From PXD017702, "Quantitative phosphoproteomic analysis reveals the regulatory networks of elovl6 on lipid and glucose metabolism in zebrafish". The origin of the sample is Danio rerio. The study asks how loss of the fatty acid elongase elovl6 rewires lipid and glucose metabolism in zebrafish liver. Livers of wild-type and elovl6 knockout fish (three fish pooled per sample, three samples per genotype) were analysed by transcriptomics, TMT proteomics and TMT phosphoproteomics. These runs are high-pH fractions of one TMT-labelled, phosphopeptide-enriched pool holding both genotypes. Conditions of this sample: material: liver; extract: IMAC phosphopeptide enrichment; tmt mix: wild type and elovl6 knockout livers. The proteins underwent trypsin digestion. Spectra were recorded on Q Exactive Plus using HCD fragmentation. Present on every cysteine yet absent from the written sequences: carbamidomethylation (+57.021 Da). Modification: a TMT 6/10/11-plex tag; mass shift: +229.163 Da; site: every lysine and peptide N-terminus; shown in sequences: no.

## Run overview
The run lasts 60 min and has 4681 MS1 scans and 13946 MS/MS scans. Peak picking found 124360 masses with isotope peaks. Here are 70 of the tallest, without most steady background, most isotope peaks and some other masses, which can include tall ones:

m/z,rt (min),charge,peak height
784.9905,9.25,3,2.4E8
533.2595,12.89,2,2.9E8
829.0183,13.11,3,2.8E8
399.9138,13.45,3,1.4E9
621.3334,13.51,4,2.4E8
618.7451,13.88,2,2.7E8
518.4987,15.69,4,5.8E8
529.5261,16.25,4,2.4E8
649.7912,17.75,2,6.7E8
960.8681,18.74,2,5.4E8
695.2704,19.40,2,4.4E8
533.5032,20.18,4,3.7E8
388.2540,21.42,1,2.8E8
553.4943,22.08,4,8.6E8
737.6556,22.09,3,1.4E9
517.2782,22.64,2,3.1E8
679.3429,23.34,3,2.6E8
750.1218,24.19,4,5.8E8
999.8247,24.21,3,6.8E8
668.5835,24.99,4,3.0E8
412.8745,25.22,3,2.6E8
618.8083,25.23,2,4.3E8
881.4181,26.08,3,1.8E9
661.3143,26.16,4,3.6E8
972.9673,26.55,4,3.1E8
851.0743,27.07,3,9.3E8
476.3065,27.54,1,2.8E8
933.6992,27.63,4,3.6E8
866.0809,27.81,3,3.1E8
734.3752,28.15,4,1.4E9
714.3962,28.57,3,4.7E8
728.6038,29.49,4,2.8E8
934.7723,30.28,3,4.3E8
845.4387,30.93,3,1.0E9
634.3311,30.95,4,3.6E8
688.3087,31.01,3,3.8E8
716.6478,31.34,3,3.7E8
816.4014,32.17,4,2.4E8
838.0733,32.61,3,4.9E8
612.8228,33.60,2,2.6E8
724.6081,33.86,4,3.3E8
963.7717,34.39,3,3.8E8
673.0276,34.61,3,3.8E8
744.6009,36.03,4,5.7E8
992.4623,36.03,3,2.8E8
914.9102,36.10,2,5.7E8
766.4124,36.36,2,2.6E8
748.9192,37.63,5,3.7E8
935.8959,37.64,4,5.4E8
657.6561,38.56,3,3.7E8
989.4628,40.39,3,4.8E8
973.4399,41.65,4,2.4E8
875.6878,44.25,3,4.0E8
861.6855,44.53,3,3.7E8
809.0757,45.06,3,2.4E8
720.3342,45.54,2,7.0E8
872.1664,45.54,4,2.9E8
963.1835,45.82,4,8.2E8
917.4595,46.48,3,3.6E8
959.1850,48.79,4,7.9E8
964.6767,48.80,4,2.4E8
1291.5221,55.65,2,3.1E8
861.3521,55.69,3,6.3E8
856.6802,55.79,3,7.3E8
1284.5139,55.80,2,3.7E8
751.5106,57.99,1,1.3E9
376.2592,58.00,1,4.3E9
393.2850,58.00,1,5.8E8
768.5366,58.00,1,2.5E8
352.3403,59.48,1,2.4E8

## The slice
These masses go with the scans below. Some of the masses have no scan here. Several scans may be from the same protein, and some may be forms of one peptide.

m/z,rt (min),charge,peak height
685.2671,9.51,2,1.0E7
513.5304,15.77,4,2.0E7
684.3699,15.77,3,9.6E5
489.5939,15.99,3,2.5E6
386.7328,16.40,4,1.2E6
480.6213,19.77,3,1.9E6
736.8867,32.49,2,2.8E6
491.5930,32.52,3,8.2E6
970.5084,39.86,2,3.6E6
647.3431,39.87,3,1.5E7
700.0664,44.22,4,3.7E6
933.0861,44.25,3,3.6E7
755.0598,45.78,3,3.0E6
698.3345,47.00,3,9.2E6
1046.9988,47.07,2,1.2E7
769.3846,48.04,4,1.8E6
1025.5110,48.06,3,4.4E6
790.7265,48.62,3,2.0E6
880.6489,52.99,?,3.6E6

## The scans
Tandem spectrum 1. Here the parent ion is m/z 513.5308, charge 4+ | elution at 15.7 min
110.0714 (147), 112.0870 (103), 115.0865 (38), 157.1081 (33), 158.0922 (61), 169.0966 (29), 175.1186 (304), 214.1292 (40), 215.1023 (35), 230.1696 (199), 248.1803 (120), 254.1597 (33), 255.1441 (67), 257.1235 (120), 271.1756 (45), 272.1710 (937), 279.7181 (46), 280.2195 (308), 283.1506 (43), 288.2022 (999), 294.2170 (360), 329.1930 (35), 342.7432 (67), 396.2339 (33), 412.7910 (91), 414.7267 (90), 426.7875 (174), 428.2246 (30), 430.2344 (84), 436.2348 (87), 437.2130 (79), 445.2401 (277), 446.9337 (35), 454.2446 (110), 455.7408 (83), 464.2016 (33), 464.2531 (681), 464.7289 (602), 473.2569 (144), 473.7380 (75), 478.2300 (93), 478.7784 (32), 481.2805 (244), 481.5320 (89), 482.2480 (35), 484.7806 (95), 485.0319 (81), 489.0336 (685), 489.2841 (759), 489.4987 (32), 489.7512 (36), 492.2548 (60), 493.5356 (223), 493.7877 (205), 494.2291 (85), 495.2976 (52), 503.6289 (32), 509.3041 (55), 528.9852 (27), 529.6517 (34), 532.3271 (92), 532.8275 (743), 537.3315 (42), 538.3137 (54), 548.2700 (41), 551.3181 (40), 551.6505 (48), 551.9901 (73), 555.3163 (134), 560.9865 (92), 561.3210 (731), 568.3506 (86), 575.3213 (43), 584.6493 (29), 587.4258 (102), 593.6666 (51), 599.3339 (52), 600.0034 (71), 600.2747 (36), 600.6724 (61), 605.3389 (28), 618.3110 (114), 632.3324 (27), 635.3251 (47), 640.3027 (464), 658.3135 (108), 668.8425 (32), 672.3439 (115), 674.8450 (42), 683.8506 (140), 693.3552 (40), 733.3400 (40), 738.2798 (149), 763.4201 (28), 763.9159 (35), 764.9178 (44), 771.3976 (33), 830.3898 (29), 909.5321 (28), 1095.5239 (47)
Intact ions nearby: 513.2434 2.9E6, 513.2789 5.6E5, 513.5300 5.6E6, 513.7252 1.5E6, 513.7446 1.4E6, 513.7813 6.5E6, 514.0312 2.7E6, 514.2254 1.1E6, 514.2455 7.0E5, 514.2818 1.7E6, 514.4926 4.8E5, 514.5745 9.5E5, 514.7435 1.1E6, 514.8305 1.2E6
Best match: KPPAPDAPHRSS[Phospho]PR
Probability correct: 90%
Close rivals: KPPAPDAPHRS[Phospho]SPR [5%]
From: Rho-associated protein kinase 2 (rock2a, A0AB32U3E8)
Peak labels for the leading candidate: 272.1710: y(2), 489.2841: precursor-H3PO4^4 isotope, 532.8275: b(6)^2, 489.0336: precursor-H3PO4^4, 294.2170: b(1)^2, 175.1186: y(1), 445.2401: y(8)-H3PO4^2, 230.1696: tag ion, 426.7875: b(4)^2, 110.0714: immonium H, 683.8506: y(13)-H3PO4^2, 112.0870: immonium R-NH3, 587.4258: b(1), 478.2300: internal-PPAPD, 568.3506: b(7)^2, 494.2291: y(8)^2, 342.7432: b(2)^2, 255.1441: y(2)-NH3, 158.0922: y(1)-NH3, 509.3041: b(10)^3, 538.3137: b(11)^3, 635.3251: y(12)-H3PO4^2, 157.1081: y(1)-H2O, 254.1597: y(2)-H2O, 428.2246: y(4)-H3PO4

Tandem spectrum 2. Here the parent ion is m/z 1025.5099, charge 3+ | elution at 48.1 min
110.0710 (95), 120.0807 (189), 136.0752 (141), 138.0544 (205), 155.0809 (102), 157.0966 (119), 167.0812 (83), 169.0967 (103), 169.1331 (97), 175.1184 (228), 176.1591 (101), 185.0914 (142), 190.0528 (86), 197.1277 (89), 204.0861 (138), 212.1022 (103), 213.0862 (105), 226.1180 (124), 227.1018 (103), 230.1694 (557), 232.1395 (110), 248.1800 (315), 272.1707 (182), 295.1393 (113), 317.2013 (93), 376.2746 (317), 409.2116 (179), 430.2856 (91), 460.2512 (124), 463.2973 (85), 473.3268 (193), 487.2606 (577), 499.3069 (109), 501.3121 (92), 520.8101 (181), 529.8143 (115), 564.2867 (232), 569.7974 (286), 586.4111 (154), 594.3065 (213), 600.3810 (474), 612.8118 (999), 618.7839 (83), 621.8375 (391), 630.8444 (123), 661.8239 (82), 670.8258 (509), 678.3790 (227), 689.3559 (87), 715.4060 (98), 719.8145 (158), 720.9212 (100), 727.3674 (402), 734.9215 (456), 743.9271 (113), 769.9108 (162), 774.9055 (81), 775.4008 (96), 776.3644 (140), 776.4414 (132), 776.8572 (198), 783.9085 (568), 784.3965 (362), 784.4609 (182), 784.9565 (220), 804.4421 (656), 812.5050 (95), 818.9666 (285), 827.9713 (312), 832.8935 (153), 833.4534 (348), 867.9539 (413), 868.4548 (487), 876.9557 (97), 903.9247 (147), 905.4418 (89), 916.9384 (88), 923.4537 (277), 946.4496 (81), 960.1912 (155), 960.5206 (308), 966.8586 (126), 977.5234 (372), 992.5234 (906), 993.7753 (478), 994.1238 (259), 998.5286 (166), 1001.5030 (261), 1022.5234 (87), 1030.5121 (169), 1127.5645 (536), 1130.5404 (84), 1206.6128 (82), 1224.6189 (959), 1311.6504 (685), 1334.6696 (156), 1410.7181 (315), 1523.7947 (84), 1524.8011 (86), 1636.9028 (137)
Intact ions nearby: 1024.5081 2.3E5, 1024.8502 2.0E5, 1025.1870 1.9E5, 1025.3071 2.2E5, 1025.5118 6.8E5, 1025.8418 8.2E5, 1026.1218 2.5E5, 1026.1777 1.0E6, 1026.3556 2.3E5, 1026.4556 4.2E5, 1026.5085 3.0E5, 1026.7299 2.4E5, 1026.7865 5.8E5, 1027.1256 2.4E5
Best match: SLS[Phospho]KS[Phospho]DSDLLVSPPGEEDVGLVGR
Probability correct: 80%
Close rivals: SLS[Phospho]KSDS[Phospho]DLLVSPPGEEDVGLVGR [15%]
From: Ankyrin repeat and SAM domain-containing protein 1A isoform X3 (LOC101885863, A0AC58IN77)
Peak labels for the leading candidate: 612.8118: y(12)^2, 1224.6189: y(12), 1311.6504: y(13), 783.9085: b(10)-H3PO4^2, 230.1694: tag ion, 1127.5645: y(11), 670.8258: b(8)-H3PO4^2, 868.4548: y(17)-NH3^2 isotope, 600.3810: y(6), 867.9539: y(17)-NH3^2, 727.3674: b(9)-H3PO4^2, 1410.7181: y(14), 569.7974: b(6)-H3PO4^2, 564.2867: y(11)^2, 175.1184: y(1), 1030.5121: y(10), 719.8145: b(8)^2, 832.8935: b(10)^2, 185.0914: internal-SP, 776.3644: b(9)^2, 157.0966: internal-VG, 232.1395: y(2), 499.3069: b(3)-H3PO4, 155.0809: internal-PG, 715.4060: y(7), 876.9557: b(12)-H3PO4^2, 317.2013: b(1), 501.3121: y(5), 430.2856: b(2), 916.9384: b(12)-H2O^2, 1524.8011: y(15) isotope, 1523.7947: y(15), 618.7839: b(6)^2, 167.0812: internal-SP-H2O, 1206.6128: y(12)-H2O

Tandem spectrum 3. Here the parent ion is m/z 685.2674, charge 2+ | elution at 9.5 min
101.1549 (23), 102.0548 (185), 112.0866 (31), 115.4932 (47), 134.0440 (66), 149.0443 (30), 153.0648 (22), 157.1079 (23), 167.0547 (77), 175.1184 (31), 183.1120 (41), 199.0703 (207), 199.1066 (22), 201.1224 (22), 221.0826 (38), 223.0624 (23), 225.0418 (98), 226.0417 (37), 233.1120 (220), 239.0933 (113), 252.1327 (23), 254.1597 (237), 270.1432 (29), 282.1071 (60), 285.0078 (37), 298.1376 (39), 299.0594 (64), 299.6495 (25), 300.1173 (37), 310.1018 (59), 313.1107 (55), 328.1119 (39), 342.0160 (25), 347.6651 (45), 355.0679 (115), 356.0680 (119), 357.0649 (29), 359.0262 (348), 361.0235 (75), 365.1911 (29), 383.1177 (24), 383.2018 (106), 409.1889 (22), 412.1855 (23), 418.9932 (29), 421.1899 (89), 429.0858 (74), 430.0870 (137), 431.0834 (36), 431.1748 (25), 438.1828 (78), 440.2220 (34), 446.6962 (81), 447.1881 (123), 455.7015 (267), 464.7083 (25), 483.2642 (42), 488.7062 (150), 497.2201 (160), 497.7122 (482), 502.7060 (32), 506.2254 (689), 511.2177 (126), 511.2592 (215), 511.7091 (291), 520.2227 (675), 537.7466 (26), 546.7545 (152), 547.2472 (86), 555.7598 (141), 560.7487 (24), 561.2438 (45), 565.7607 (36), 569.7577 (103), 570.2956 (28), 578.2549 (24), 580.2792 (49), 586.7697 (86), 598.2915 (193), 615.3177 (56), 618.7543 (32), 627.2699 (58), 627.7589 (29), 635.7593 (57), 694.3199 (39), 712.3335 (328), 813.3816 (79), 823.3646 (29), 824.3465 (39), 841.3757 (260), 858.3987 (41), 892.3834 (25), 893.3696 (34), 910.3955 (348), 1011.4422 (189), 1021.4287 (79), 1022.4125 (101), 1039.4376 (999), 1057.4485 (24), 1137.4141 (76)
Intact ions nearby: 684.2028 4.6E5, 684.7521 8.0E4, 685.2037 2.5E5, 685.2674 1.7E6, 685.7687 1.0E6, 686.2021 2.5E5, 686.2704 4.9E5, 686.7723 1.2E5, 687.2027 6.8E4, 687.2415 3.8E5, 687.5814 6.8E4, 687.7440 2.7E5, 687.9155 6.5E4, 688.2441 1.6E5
Best match: no peptide assigned

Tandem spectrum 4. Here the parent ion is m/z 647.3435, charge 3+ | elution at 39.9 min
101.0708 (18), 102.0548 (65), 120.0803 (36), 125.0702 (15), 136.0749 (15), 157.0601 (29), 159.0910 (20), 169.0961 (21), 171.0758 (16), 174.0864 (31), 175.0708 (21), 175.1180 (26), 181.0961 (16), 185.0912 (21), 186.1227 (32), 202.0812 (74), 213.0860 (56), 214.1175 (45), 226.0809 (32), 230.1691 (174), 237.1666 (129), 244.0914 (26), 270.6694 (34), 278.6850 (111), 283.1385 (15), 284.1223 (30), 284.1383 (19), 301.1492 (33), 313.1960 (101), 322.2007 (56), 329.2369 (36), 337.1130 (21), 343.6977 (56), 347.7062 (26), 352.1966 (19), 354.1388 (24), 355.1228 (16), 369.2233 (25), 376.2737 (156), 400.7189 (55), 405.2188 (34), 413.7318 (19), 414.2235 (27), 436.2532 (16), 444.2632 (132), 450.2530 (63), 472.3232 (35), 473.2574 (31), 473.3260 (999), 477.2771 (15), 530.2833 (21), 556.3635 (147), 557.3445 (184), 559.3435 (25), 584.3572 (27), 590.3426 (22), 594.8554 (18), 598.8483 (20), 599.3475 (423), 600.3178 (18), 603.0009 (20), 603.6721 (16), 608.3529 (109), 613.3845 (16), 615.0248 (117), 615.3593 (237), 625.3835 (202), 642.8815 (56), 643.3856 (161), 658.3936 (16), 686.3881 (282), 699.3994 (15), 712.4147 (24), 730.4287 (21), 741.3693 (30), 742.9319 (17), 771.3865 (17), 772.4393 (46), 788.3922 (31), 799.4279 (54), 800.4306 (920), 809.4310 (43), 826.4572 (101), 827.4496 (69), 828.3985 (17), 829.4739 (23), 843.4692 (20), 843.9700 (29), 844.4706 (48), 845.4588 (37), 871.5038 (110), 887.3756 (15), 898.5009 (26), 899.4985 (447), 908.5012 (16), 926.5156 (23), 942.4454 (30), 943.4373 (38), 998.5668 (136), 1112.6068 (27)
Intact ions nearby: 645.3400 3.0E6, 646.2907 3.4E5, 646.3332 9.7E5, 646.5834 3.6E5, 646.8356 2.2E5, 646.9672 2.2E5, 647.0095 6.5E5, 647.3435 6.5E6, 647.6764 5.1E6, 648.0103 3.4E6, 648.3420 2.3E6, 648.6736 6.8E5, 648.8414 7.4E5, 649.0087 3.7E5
Best match: VDLENVVNSST[Phospho]PK
Probability correct: 99%
Close rivals: none found
From: Protein-methionine sulfoxide oxidase mical3a (mical3a, F1QH17)
Peak labels: 473.3260: y(2), 800.4306: b(5), 899.4985: b(6), 686.3881: b(4), 557.3445: b(3), 230.1691: tag ion, 376.2737: y(1), 556.3635: y(3)-H3PO4, 998.5668: b(7), 444.2632: b(2), 237.1666: y(2)^2, 278.6850: y(3)-H3PO4^2, 871.5038: a(6), 202.0812: internal-NS, 102.0548: immonium E, 322.2007: y(4)-H3PO4^2, 844.4706: y(6)-H3PO4, 772.4393: a(5), 214.1175: internal-NV, 329.2369: b(1), 301.1492: internal-VNS, 186.1227: internal-NV-CO, 226.0809: internal-EN-H2O, 174.0864: internal-NS-CO, 942.4454: y(6), 741.3693: y(4), 157.0601: internal-SS-H2O, 1112.6068: b(8), 244.0914: internal-EN, 730.4287: y(5)-H3PO4, 175.0708: internal-SS, 828.3985: y(5), 658.3936: a(4), 283.1385: internal-VNS-H2O

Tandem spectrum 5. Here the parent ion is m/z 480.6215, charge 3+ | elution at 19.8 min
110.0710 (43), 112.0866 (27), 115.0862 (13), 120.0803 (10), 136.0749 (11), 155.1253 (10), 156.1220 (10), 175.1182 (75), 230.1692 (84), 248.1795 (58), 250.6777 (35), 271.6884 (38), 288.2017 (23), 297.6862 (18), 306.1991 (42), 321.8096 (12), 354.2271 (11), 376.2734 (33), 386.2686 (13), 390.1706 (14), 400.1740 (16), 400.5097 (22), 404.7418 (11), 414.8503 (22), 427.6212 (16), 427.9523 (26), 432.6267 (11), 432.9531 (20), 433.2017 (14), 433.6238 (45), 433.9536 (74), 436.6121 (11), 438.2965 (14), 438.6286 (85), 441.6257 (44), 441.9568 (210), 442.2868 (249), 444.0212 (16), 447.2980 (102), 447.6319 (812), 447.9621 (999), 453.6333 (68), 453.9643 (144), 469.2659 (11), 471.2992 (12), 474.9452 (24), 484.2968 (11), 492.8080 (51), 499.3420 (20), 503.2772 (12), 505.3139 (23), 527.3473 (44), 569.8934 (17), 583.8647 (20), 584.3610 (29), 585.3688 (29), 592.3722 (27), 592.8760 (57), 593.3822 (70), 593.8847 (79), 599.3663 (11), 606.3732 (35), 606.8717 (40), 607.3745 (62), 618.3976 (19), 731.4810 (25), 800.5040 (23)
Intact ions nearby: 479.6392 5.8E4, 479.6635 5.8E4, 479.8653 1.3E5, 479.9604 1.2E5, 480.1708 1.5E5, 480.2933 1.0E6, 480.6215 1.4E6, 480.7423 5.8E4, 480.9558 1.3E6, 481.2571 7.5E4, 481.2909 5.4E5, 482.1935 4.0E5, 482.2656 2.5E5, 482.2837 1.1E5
Best match: RRS[Phospho]ILEK
Probability correct: 99%
Close rivals: none found
From: FYVE, RhoGEF and PH domain-containing protein 1 isoform X1 (fgd1, A0A8N7T6X2)
Peak labels: 447.9621: precursor-H3PO4^3, 230.1692: tag ion, 306.1991: b(3)-H3PO4^2, 271.6884: b(2)^2, 376.2734: y(1), 112.0866: immonium R-NH3, 731.4810: y(4), 474.9452: precursor-NH3^3, 800.5040: y(5)-H3PO4, 505.3139: y(2), 618.3976: y(3), 386.2686: b(1)

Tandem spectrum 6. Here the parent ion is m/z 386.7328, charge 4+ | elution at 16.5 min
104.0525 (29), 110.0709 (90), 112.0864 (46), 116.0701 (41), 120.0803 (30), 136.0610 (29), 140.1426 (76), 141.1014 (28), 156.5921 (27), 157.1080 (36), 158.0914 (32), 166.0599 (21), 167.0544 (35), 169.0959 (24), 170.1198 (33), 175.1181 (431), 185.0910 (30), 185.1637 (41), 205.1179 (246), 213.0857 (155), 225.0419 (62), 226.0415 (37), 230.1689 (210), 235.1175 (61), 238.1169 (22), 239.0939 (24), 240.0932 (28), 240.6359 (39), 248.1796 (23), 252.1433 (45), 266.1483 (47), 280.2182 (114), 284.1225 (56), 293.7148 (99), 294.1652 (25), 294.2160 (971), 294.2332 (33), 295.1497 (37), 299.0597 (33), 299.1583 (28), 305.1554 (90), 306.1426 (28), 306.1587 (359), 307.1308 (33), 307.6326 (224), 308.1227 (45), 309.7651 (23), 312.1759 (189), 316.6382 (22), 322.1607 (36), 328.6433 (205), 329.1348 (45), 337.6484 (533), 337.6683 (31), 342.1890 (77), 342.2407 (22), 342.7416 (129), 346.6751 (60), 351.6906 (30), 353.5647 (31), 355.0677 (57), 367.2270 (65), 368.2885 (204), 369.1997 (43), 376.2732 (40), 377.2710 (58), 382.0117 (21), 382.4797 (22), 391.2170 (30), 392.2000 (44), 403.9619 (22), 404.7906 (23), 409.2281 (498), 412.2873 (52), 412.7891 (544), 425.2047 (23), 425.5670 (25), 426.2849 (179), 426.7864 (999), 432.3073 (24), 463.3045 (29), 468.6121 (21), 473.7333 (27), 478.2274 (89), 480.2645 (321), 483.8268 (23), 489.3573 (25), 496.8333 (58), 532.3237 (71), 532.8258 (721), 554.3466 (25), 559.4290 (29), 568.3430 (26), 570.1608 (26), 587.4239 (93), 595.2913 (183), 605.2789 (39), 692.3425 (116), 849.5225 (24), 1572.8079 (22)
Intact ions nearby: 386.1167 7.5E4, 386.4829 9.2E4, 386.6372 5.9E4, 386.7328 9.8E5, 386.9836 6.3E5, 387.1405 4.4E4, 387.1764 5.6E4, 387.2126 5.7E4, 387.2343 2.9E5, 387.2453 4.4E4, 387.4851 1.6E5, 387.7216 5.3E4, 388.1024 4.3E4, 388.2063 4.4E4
Compared with scan 1, this peptide measures about 507.19 Da lighter. Shared peaks include scan 1's b(1), b(1)^2, b(2)^2, b(4)^2, b(6)^2, b(7)^2 and y(1). Shifted by that mass, divided by the ion's charge: that scan's y(8)^2 to 240.6359 (y(4)^2 here).
Best match: KPPAPDAPHR
Probability correct: 99%
Close rivals: none found
From: Rho-associated protein kinase 2 (rock2a, A0AB32U3E8)
Peak labels: 426.7864: b(4)^2, 294.2160: b(1)^2, 532.8258: b(6)^2, 409.2281: y(3), 175.1181: y(1), 480.2645: y(4), 205.1179: y(3)^2, 230.1689: tag ion, 312.1759: y(2), 595.2913: y(5), 213.0857: internal-PD, 342.7416: b(2)^2, 692.3425: y(6), 587.4239: b(1), 110.0709: immonium H, 478.2274: internal-PPAPD, 235.1175: internal-PH, 346.6751: y(6)^2, 284.1225: internal-APD, 266.1483: internal-PPA, 112.0864: immonium R-NH3, 392.2000: y(3)-NH3, 240.6359: y(4)^2, 295.1497: y(2)-NH3, 157.1080: y(1)-H2O, 158.0914: y(1)-NH3, 337.6683: y(6)-H2O^2, 185.0910: internal-PD-CO, 391.2170: y(3)-H2O, 559.4290: a(1), 141.1014: internal-PA-CO, 156.5921: y(2)^2, 568.3430: b(7)^2, 294.1652: y(2)-H2O, 169.0959: internal-PA

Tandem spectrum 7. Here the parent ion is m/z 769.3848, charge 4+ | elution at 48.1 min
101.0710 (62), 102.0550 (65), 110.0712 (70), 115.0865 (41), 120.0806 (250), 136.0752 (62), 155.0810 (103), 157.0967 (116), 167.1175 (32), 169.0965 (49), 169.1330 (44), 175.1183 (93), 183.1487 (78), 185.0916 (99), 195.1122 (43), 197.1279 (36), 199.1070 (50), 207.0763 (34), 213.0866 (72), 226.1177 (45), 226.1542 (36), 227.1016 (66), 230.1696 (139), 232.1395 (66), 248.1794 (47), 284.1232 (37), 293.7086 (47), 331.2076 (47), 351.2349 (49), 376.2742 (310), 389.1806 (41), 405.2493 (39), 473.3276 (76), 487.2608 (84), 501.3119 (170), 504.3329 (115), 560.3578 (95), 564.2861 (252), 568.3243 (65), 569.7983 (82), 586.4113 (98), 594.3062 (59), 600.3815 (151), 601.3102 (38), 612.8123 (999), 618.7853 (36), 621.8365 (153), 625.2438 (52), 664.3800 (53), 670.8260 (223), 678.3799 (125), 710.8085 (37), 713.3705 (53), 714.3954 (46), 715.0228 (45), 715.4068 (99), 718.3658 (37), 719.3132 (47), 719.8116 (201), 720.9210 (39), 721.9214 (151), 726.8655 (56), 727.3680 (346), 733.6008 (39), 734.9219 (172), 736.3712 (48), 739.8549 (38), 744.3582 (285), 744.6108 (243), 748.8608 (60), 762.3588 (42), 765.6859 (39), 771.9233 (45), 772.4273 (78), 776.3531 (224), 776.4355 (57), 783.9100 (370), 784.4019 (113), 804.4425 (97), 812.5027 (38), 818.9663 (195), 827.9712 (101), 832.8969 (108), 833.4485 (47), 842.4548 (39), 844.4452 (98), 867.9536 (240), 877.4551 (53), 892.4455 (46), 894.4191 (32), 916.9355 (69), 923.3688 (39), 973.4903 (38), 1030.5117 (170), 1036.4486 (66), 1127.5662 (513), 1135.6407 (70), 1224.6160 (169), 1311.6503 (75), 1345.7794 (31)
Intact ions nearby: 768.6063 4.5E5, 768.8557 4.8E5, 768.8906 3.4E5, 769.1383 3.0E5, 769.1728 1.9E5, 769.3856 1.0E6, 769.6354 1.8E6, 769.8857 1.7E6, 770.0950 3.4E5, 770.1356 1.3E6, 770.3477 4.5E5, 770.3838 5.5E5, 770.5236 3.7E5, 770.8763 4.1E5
Best match: S[Phospho]LS[Phospho]KSDSDLLVSPPGEEDVGLVGR
Probability correct: 40%
Close rivals: S[Phospho]LSKS[Phospho]DSDLLVSPPGEEDVGLVGR [40%]; SLS[Phospho]KS[Phospho]DSDLLVSPPGEEDVGLVGR [15%]
From: Ankyrin repeat and SAM domain-containing protein 1A isoform X3 (LOC101885863, A0AC58IN77)
Peak labels for the leading candidate: 612.8123: y(12)^2, 1127.5662: y(11), 783.9100: b(10)-H3PO4^2, 727.3680: b(9)-H3PO4^2, 564.2861: y(11)^2, 867.9536: y(17)-NH3^2, 776.3531: b(9)^2, 670.8260: b(8)-H3PO4^2, 719.8116: b(8)^2, 1030.5117: y(10), 501.3119: y(5), 1224.6160: y(12), 600.3815: y(6), 230.1696: tag ion, 157.0967: internal-VG, 832.8969: b(10)^2, 155.0810: internal-PG, 715.4068: y(7), 185.0916: internal-SP, 844.4452: y(8), 175.1183: y(1), 569.7983: b(6)-H3PO4^2, 1311.6503: y(13), 916.9355: b(12)-H2O^2, 232.1395: y(2), 102.0550: immonium E, 625.2438: internal-PPGEED, 833.4485: b(11)-H3PO4^2, 331.2076: y(3), 195.1122: internal-PP, 973.4903: y(9), 710.8085: b(8)-H2O^2, 284.1232: internal-PGE, 618.7853: b(6)^2, 167.1175: internal-PP-CO

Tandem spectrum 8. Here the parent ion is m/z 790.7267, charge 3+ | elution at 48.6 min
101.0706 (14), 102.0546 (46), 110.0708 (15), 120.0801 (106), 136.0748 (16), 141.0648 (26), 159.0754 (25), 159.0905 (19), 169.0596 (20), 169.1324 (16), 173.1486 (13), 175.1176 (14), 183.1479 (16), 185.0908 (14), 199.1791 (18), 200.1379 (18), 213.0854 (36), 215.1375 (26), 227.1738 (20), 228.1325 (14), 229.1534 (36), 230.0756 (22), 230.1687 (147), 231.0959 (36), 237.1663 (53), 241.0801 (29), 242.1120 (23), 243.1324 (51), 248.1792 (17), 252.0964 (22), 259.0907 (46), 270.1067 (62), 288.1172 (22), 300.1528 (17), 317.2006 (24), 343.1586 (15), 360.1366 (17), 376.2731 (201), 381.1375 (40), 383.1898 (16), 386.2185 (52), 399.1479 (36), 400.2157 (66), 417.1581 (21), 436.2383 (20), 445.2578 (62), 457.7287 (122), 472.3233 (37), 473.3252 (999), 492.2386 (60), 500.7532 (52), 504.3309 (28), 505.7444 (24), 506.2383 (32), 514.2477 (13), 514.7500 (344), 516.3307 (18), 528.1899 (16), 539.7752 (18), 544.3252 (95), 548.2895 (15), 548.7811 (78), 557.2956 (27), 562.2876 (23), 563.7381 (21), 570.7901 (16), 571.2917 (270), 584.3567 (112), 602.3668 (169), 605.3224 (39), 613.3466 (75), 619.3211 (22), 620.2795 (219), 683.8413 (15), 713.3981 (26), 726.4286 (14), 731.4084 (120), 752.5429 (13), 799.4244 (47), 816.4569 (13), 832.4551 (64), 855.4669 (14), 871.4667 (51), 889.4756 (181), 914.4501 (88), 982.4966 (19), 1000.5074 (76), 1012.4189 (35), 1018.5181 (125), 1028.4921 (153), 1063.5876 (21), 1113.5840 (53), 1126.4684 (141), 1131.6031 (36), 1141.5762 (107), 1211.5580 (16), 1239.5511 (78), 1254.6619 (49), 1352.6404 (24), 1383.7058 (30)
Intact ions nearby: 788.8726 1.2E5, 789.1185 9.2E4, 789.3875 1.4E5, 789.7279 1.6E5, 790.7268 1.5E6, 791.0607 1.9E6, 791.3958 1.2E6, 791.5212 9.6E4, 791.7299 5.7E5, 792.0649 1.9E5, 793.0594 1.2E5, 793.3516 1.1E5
Best match: SQVS[Phospho]WDNLLEGTEEPK
Probability correct: 99%
Close rivals: none found
From: Protein-methionine sulfoxide oxidase mical3a (mical3a, F1QH17)
Peak labels: 473.3252: y(2), 376.2731: y(1), 889.4756: y(6), 602.3668: y(3), 1028.4921: b(7)-H3PO4, 230.1687: tag ion, 1126.4684: b(7), 1018.5181: y(7), 731.4084: y(4), 584.3567: y(3)-H2O, 1141.5762: b(8)-H3PO4, 544.3252: b(3), 914.4501: b(6)-H3PO4, 1239.5511: b(8), 1000.5074: y(7)-H2O, 613.3466: b(4)-H3PO4, 832.4551: y(5), 270.1067: internal-EGT-H2O, 445.2578: b(2), 1113.5840: y(8)-H2O, 237.1663: y(2)^2, 500.7532: y(7)-H2O^2, 243.1324: internal-LE, 871.4667: y(6)-H2O, 1254.6619: b(9)-H3PO4, 799.4244: b(5)-H3PO4, 259.0907: internal-EE, 102.0546: immonium E, 1131.6031: y(8), 213.0854: internal-TE-H2O, 231.0959: internal-TE, 1012.4189: b(6), 1383.7058: b(10)-H3PO4, 241.0801: internal-EE-H2O, 557.2956: y(8)-H2O^2, 713.3981: y(4)-H2O, 141.0648: internal-GT-H2O, 215.1375: internal-LE-CO, 159.0754: internal-GT, 317.2006: b(1), 1352.6404: b(9), 288.1172: internal-EGT, 230.0756: internal-DN, 417.1581: internal-EGTE, 227.1738: internal-LL, 436.2383: y(6)-H2O^2, 159.0905: immonium W, 516.3307: a(3), 199.1791: internal-LL-CO, 200.1379: internal-QV-CO, 360.1366: internal-TEE, 300.1528: internal-LEG, 1211.5580: a(8), 343.1586: internal-DNL, 228.1325: internal-QV, 101.0706: immonium Q

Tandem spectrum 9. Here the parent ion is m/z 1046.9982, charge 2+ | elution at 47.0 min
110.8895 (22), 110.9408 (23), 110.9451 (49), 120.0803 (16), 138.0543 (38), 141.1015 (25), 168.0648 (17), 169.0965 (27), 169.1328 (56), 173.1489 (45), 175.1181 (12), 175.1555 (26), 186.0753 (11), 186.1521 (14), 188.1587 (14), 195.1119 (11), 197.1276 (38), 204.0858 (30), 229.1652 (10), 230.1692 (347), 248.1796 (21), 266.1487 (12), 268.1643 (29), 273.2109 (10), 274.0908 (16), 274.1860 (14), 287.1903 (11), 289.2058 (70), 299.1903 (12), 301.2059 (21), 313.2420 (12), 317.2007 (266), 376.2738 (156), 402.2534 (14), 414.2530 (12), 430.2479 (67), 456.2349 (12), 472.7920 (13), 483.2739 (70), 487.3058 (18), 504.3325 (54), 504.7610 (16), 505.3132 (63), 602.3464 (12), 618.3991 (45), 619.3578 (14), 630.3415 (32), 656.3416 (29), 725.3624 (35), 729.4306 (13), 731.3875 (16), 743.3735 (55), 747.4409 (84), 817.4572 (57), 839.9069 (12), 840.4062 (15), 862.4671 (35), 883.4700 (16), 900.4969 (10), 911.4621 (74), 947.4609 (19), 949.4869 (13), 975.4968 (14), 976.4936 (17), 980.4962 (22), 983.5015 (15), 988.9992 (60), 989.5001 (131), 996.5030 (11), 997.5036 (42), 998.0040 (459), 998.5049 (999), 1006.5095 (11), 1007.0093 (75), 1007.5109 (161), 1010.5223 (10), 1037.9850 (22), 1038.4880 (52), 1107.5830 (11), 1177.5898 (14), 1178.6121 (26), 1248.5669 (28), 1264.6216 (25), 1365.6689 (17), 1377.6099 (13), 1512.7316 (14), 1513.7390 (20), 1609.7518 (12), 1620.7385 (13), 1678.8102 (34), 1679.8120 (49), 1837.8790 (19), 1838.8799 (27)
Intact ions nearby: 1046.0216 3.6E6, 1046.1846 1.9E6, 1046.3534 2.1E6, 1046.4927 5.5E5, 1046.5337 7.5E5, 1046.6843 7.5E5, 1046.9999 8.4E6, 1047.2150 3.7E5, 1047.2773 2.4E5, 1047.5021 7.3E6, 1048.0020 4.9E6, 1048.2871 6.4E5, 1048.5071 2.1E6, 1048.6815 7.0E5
Best match: SPS[Phospho]FTSEWDEIEK
Probability correct: 99%
Close rivals: none found
From: Ankyrin repeat and SAM domain-containing protein 1A isoform X3 (LOC101885863, A0AC58IN77)
Peak labels: 998.5049: precursor-H3PO4^2 isotope, 998.0040: precursor-H3PO4^2, 230.1692: tag ion, 317.2007: b(1), 376.2738: y(1), 747.4409: y(4), 289.2058: a(1), 483.2739: b(3)-H3PO4, 505.3132: y(2), 1038.4880: precursor-NH3^2, 1679.8120: y(12)-H3PO4 isotope, 618.3991: y(3), 862.4671: y(5), 1678.8102: y(12)-H3PO4, 630.3415: b(4)-H3PO4, 1248.5669: b(9)-H3PO4, 1264.6216: y(8), 1037.9850: precursor-H2O^2, 1513.7390: y(10) isotope, 947.4609: b(7)-H3PO4, 487.3058: y(2)-H2O, 1365.6689: y(9), 731.3875: b(5)-H3PO4, 120.0803: immonium F, 840.4062: y(12)-H3PO4^2 isotope, 1512.7316: y(10), 1177.5898: y(7), 729.4306: y(4)-H2O, 1377.6099: b(10)-H3PO4, 414.2530: b(2), 839.9069: y(12)-H3PO4^2

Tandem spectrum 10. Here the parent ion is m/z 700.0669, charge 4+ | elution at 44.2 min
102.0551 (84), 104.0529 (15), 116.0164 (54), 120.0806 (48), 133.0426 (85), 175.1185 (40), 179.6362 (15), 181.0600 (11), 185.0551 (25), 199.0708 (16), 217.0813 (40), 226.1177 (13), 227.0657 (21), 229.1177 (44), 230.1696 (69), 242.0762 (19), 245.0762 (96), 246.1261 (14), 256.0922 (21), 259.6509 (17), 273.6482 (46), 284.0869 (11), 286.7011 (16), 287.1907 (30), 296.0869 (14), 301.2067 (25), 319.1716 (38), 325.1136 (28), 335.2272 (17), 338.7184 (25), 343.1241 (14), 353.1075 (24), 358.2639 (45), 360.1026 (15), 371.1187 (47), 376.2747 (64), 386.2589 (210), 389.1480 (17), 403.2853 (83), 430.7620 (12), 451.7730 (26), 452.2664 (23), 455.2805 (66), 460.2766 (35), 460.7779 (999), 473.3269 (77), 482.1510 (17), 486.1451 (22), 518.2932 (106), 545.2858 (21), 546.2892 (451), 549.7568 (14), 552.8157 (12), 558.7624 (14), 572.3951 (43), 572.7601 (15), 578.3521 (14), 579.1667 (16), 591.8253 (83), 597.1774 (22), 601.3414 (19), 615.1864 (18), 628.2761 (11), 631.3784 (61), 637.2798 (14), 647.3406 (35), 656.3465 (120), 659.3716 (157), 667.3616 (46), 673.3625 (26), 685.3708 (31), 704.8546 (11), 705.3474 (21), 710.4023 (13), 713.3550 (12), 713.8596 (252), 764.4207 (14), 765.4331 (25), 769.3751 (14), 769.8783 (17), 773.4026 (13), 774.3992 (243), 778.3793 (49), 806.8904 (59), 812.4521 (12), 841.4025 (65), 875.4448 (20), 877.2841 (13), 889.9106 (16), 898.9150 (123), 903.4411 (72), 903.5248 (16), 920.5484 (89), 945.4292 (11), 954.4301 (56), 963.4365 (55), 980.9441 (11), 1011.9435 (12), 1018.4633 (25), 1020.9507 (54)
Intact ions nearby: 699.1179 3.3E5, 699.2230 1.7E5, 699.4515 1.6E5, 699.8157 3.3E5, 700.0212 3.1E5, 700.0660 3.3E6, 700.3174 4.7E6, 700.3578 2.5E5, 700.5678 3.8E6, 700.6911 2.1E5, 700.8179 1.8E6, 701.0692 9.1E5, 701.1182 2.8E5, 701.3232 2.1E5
Best match: GVCIDEDS[Phospho]GEDEFDPFKGSR
Probability correct: 99%
Close rivals: none found
From: Double-strand break repair protein (mre11a, A0A8M9QPT3)
Peak labels: 460.7779: y(6)^2, 546.2892: b(3), 713.8596: y(10)^2, 774.3992: b(5), 386.2589: b(2), 659.3716: b(4), 898.9150: y(14)-H3PO4^2, 656.3465: y(9)^2, 518.2932: y(7)^2, 245.0762: internal-DE, 920.5484: y(6), 133.0426: immonium C(cam), 102.0551: immonium E, 591.8253: y(8)^2, 903.4411: b(6), 230.1696: tag ion, 841.4025: y(13)-H3PO4^2, 631.3784: a(4), 806.8904: y(12)^2, 963.4365: y(15)-H3PO4^2, 1020.9507: y(16)-H3PO4^2, 778.3793: y(11)^2, 120.0806: immonium F, 358.2639: a(2), 229.1177: internal-ID, 217.0813: internal-DE-CO, 175.1185: y(1), 319.1716: y(3), 647.3406: y(9)-H2O^2, 287.1907: b(1), 451.7730: y(6)-H2O^2, 338.7184: y(4)^2, 1018.4633: b(7), 452.2664: y(6)-NH3^2, 705.3474: y(10)-NH3^2, 227.0657: internal-DE-H2O, 875.4448: a(6), 769.8783: y(11)-H2O^2 isotope, 389.1480: internal-CID, 903.5248: y(6)-NH3, 360.1026: internal-DED, 769.3751: y(11)-H2O^2, 704.8546: y(10)-H2O^2

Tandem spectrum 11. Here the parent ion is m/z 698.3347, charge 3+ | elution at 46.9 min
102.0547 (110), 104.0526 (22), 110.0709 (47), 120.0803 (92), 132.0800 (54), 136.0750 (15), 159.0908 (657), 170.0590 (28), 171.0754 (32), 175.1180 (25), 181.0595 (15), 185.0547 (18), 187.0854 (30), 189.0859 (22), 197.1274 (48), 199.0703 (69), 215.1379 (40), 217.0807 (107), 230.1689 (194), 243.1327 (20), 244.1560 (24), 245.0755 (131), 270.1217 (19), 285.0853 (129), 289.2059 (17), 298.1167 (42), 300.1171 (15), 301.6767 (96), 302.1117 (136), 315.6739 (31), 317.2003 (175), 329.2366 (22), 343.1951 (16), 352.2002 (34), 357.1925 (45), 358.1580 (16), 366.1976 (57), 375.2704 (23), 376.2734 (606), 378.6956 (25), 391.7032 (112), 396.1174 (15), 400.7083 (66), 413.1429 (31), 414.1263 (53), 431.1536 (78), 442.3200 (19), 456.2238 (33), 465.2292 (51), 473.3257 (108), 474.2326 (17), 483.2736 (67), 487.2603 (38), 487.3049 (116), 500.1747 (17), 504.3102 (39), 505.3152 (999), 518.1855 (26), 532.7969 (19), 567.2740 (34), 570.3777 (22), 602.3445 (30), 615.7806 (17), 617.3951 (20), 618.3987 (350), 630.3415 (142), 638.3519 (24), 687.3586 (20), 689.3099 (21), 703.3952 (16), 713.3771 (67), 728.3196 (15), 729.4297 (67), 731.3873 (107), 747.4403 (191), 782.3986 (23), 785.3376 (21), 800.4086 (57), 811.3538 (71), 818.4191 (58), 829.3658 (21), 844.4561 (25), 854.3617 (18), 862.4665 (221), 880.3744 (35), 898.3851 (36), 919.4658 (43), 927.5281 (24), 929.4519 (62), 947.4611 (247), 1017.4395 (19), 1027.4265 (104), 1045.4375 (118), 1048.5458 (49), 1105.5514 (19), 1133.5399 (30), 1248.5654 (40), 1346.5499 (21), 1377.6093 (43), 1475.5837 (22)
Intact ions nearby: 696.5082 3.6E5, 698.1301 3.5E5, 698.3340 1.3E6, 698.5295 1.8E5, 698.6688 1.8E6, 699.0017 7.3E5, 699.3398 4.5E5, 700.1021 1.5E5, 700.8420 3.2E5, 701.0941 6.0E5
The same neutral mass as scan 9, in a different charge state and at about the same time. Shared peaks include scan 9's b(1), y(1), y(2), y(3), y(4) and y(5).
Best match: SPS[Phospho]FTSEWDEIEK
Probability correct: 95%
Close rivals: S[Phospho]PSFTSEWDEIEK [5%]
From: Ankyrin repeat and SAM domain-containing protein 1A isoform X3 (LOC101885863, A0AC58IN77)
Peak labels for the leading candidate: 505.3152: y(2), 159.0908: immonium W, 376.2734: y(1), 618.3987: y(3), 947.4611: b(7)-H3PO4, 862.4665: y(5), 230.1689: tag ion, 747.4403: y(4), 317.2003: b(1), 630.3415: b(4)-H3PO4, 302.1117: internal-WD, 245.0755: internal-DE, 1045.4375: b(7), 487.3049: y(2)-H2O, 102.0547: immonium E, 731.3873: b(5)-H3PO4, 217.0807: internal-SE, 1027.4265: b(7)-H2O, 120.0803: immonium F, 431.1536: internal-EWD, 811.3538: b(5)-H2O, 199.0703: internal-SE-H2O, 729.4297: y(4)-H2O, 483.2736: b(3)-H3PO4, 818.4191: b(6)-H3PO4, 1048.5458: y(6), 1377.6093: b(10)-H3PO4, 1248.5654: b(9)-H3PO4, 215.1379: internal-EI-CO, 898.3851: b(6)-H2O, 880.3744: y(12)-NH3^2, 171.0754: internal-TS-H2O, 413.1429: internal-EWD-H2O, 1133.5399: b(8)-H3PO4, 518.1855: internal-SEWD, 844.4561: y(5)-H2O, 244.1560: y(2)-H2O^2, 189.0859: internal-TS, 1475.5837: b(10), 829.3658: b(5), 1346.5499: b(9), 243.1327: internal-EI, 1017.4395: a(7), 289.2059: a(1), 358.1580: internal-DEI, 728.3196: b(4)

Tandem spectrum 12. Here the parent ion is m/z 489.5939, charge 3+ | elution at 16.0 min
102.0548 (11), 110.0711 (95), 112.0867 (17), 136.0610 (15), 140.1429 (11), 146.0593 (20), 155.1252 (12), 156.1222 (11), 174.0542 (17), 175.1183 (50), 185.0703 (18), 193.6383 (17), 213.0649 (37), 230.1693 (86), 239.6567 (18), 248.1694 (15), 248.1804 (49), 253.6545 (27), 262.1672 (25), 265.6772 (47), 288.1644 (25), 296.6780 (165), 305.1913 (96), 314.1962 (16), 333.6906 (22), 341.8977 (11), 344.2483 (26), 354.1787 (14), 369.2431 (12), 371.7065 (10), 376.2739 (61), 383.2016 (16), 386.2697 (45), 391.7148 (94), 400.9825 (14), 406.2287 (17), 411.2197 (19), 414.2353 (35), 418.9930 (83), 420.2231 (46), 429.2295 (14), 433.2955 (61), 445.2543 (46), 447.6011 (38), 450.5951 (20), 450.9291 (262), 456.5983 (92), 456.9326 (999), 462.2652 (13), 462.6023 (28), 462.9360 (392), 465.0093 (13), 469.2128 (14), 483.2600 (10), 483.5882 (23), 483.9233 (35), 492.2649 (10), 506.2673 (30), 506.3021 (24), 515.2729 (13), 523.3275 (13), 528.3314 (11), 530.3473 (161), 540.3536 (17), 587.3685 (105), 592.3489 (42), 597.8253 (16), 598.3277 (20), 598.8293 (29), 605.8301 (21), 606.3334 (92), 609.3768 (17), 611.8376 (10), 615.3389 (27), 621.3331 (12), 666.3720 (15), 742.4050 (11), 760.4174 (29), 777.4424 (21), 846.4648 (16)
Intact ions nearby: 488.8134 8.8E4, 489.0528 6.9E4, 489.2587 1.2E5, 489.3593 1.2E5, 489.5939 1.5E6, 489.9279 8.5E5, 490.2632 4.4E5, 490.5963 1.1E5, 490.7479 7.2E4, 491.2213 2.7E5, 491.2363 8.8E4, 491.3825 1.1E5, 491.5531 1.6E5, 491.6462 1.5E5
Best match: LT[Phospho]PDGSGPGK
Probability correct: 70%
Close rivals: LTPDGS[Phospho]GPGK [25%]
From: F-BAR and double SH3 domains protein 2 isoform X1 (fchsd2, A0AC58HWC8)
Peak labels for the leading candidate: 456.9326: precursor-H3PO4^3, 530.3473: y(3), 587.3685: y(4), 230.1693: tag ion, 376.2739: y(1), 433.2955: y(2), 265.6772: y(3)^2, 483.9233: precursor-H2O^3 isotope, 483.5882: precursor-H2O^3

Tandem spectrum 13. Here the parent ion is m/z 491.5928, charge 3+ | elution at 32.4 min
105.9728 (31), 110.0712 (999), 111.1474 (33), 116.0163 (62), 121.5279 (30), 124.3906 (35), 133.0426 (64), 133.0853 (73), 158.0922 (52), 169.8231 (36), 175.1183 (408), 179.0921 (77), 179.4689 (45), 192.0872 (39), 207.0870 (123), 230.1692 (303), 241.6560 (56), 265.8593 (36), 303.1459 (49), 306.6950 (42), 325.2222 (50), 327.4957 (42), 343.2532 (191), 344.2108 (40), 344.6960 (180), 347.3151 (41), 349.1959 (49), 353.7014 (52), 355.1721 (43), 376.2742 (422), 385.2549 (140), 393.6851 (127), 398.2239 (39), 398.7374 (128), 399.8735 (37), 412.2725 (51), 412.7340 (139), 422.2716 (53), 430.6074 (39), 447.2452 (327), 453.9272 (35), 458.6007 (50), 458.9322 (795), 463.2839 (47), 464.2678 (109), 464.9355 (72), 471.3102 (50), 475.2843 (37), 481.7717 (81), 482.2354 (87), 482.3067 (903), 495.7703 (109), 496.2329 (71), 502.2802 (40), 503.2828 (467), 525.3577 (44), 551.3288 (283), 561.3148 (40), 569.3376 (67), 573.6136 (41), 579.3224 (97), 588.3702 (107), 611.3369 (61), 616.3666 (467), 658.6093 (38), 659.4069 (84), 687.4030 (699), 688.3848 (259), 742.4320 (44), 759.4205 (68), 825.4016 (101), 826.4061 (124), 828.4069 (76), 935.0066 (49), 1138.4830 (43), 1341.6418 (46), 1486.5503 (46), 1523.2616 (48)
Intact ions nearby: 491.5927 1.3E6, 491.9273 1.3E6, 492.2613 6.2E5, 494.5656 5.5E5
Best match: ICLAHS[Phospho]PPLR
Probability correct: 99%
Close rivals: none found
From: Protein phosphatase 1 regulatory subunit 3C-B (ppp1r3cb, Q6P950)
Peak labels: 110.0712: immonium H, 482.3067: y(4), 458.9322: precursor-H3PO4^3, 687.4030: b(4), 616.3666: b(3), 503.2828: b(2), 175.1183: y(1), 447.2452: b(6)-H3PO4^2, 230.1692: tag ion, 551.3288: y(5)-H3PO4, 688.3848: y(6)-H3PO4, 343.2532: b(1), 344.6960: y(6)-H3PO4^2, 385.2549: y(3), 412.7340: b(5)^2, 393.6851: y(6)^2, 495.7703: b(7)-H3PO4^2, 588.3702: a(3), 659.4069: a(4), 496.2329: b(6)^2, 759.4205: y(7)-H3PO4, 133.0426: immonium C(cam), 241.6560: y(4)^2, 158.0922: y(1)-NH3, 475.2843: a(2)

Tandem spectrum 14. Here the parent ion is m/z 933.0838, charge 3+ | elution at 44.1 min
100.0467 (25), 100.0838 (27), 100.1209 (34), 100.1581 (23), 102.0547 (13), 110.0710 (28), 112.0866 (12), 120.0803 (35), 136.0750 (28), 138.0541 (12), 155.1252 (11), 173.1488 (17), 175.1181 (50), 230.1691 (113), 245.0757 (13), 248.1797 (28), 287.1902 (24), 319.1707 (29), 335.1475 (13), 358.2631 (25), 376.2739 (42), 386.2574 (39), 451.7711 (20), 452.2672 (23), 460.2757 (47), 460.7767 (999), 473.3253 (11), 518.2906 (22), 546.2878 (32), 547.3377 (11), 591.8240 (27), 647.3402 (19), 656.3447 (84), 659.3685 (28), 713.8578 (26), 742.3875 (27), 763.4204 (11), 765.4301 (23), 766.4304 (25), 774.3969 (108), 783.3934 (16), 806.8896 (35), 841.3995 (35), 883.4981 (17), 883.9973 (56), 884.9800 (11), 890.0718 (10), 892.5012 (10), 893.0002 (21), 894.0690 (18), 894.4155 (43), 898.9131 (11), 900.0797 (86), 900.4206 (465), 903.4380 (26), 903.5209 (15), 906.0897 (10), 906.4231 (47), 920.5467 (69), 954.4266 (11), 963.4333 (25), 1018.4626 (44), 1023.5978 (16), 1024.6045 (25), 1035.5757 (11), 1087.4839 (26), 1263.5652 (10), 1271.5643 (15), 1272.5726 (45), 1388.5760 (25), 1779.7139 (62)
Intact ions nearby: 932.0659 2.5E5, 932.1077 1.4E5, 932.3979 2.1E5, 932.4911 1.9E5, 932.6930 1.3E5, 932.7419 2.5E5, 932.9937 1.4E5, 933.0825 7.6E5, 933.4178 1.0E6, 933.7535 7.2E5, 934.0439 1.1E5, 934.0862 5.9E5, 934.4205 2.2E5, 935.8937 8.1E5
Same neutral mass as scan 10, at another charge and at about the same time. Shared peaks include scan 10's y(3), y(6), y(6)^2, y(7)^2, y(8)^2, y(9)^2, y(10)^2 and y(12)^2.
Best match: GVCIDEDS[Phospho]GEDEFDPFKGSR
Probability correct: 99%
Close rivals: none found
From: Double-strand break repair protein (mre11a, A0A8M9QPT3)
Peak labels: 460.7767: y(6)^2, 900.4206: precursor-H3PO4^3, 230.1691: tag ion, 774.3969: b(5), 656.3447: y(9)^2, 920.5467: y(6), 1779.7139: b(14)-H3PO4, 175.1181: y(1), 1018.4626: b(7), 386.2574: b(2), 806.8896: y(12)^2, 120.0803: immonium F, 841.3995: y(13)-H3PO4^2, 546.2878: b(3), 319.1707: y(3), 659.3685: b(4), 591.8240: y(8)^2, 1087.4839: b(8)-H3PO4, 713.8578: y(10)^2, 903.4380: b(6), 1388.5760: b(11)-H3PO4, 963.4333: y(15)-H3PO4^2, 358.2631: a(2), 287.1902: b(1), 452.2672: y(6)-NH3^2, 518.2906: y(7)^2, 451.7711: y(6)-H2O^2, 647.3402: y(9)-H2O^2, 903.5209: y(6)-NH3, 245.0757: internal-DE, 102.0547: immonium E, 112.0866: immonium R-NH3, 1035.5757: y(7), 898.9131: y(14)-H3PO4^2

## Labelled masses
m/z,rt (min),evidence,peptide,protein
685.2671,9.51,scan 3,unknown,-
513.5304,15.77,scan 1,KPPAPDAPHRSS[Phospho]PR (site uncertain),rock2a
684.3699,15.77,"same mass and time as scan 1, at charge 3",KPPAPDAPHRSS[Phospho]PR (site uncertain),rock2a
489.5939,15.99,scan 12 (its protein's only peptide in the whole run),LT[Phospho]PDGSGPGK (site uncertain),fchsd2 (rests on one peptide)
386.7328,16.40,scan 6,KPPAPDAPHR,rock2a
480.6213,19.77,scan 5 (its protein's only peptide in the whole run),RRS[Phospho]ILEK,fgd1 (rests on one peptide)
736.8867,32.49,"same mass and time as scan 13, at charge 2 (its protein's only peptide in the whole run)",ICLAHS[Phospho]PPLR,ppp1r3cb (rests on one peptide)
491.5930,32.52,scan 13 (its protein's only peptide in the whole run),ICLAHS[Phospho]PPLR,ppp1r3cb (rests on one peptide)
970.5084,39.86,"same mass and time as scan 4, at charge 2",VDLENVVNSST[Phospho]PK,mical3a
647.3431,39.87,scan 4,VDLENVVNSST[Phospho]PK,mical3a
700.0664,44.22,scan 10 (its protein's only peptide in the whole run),GVCIDEDS[Phospho]GEDEFDPFKGSR,mre11a (rests on one peptide)
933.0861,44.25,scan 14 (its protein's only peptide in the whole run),GVCIDEDS[Phospho]GEDEFDPFKGSR,mre11a (rests on one peptide)
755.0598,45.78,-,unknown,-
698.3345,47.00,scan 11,SPS[Phospho]FTSEWDEIEK (site uncertain),Ankyrin repeat and SAM domain-containing protein 1A isoform X3 (A0AC58IN77)
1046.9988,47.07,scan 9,SPS[Phospho]FTSEWDEIEK,Ankyrin repeat and SAM domain-containing protein 1A isoform X3 (A0AC58IN77)
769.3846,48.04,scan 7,S[Phospho]LS[Phospho]KSDSDLLVSPPGEEDVGLVGR (site uncertain),Ankyrin repeat and SAM domain-containing protein 1A isoform X3 (A0AC58IN77)
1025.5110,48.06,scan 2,SLS[Phospho]KS[Phospho]DSDLLVSPPGEEDVGLVGR (site uncertain),Ankyrin repeat and SAM domain-containing protein 1A isoform X3 (A0AC58IN77)
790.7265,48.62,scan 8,SQVS[Phospho]WDNLLEGTEEPK,mical3a
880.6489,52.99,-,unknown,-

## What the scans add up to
- Scans 1 and 6: 2 peptides of Rho-associated protein kinase 2 (rock2a, A0AB32U3E8). These scans cover residues 1338-1351 of its 1463 residues.
- Scans 2, 7, 9 and 11: 2 peptides of Ankyrin repeat and SAM domain-containing protein 1A isoform X3 (LOC101885863, A0AC58IN77). These scans cover residues 595-618 and 635-647 of its 1114 residues.
- Scans 4 and 8: 2 peptides of Protein-methionine sulfoxide oxidase mical3a (mical3a, F1QH17). These scans cover residues 502-514 and 1411-1426 of its 1994 residues.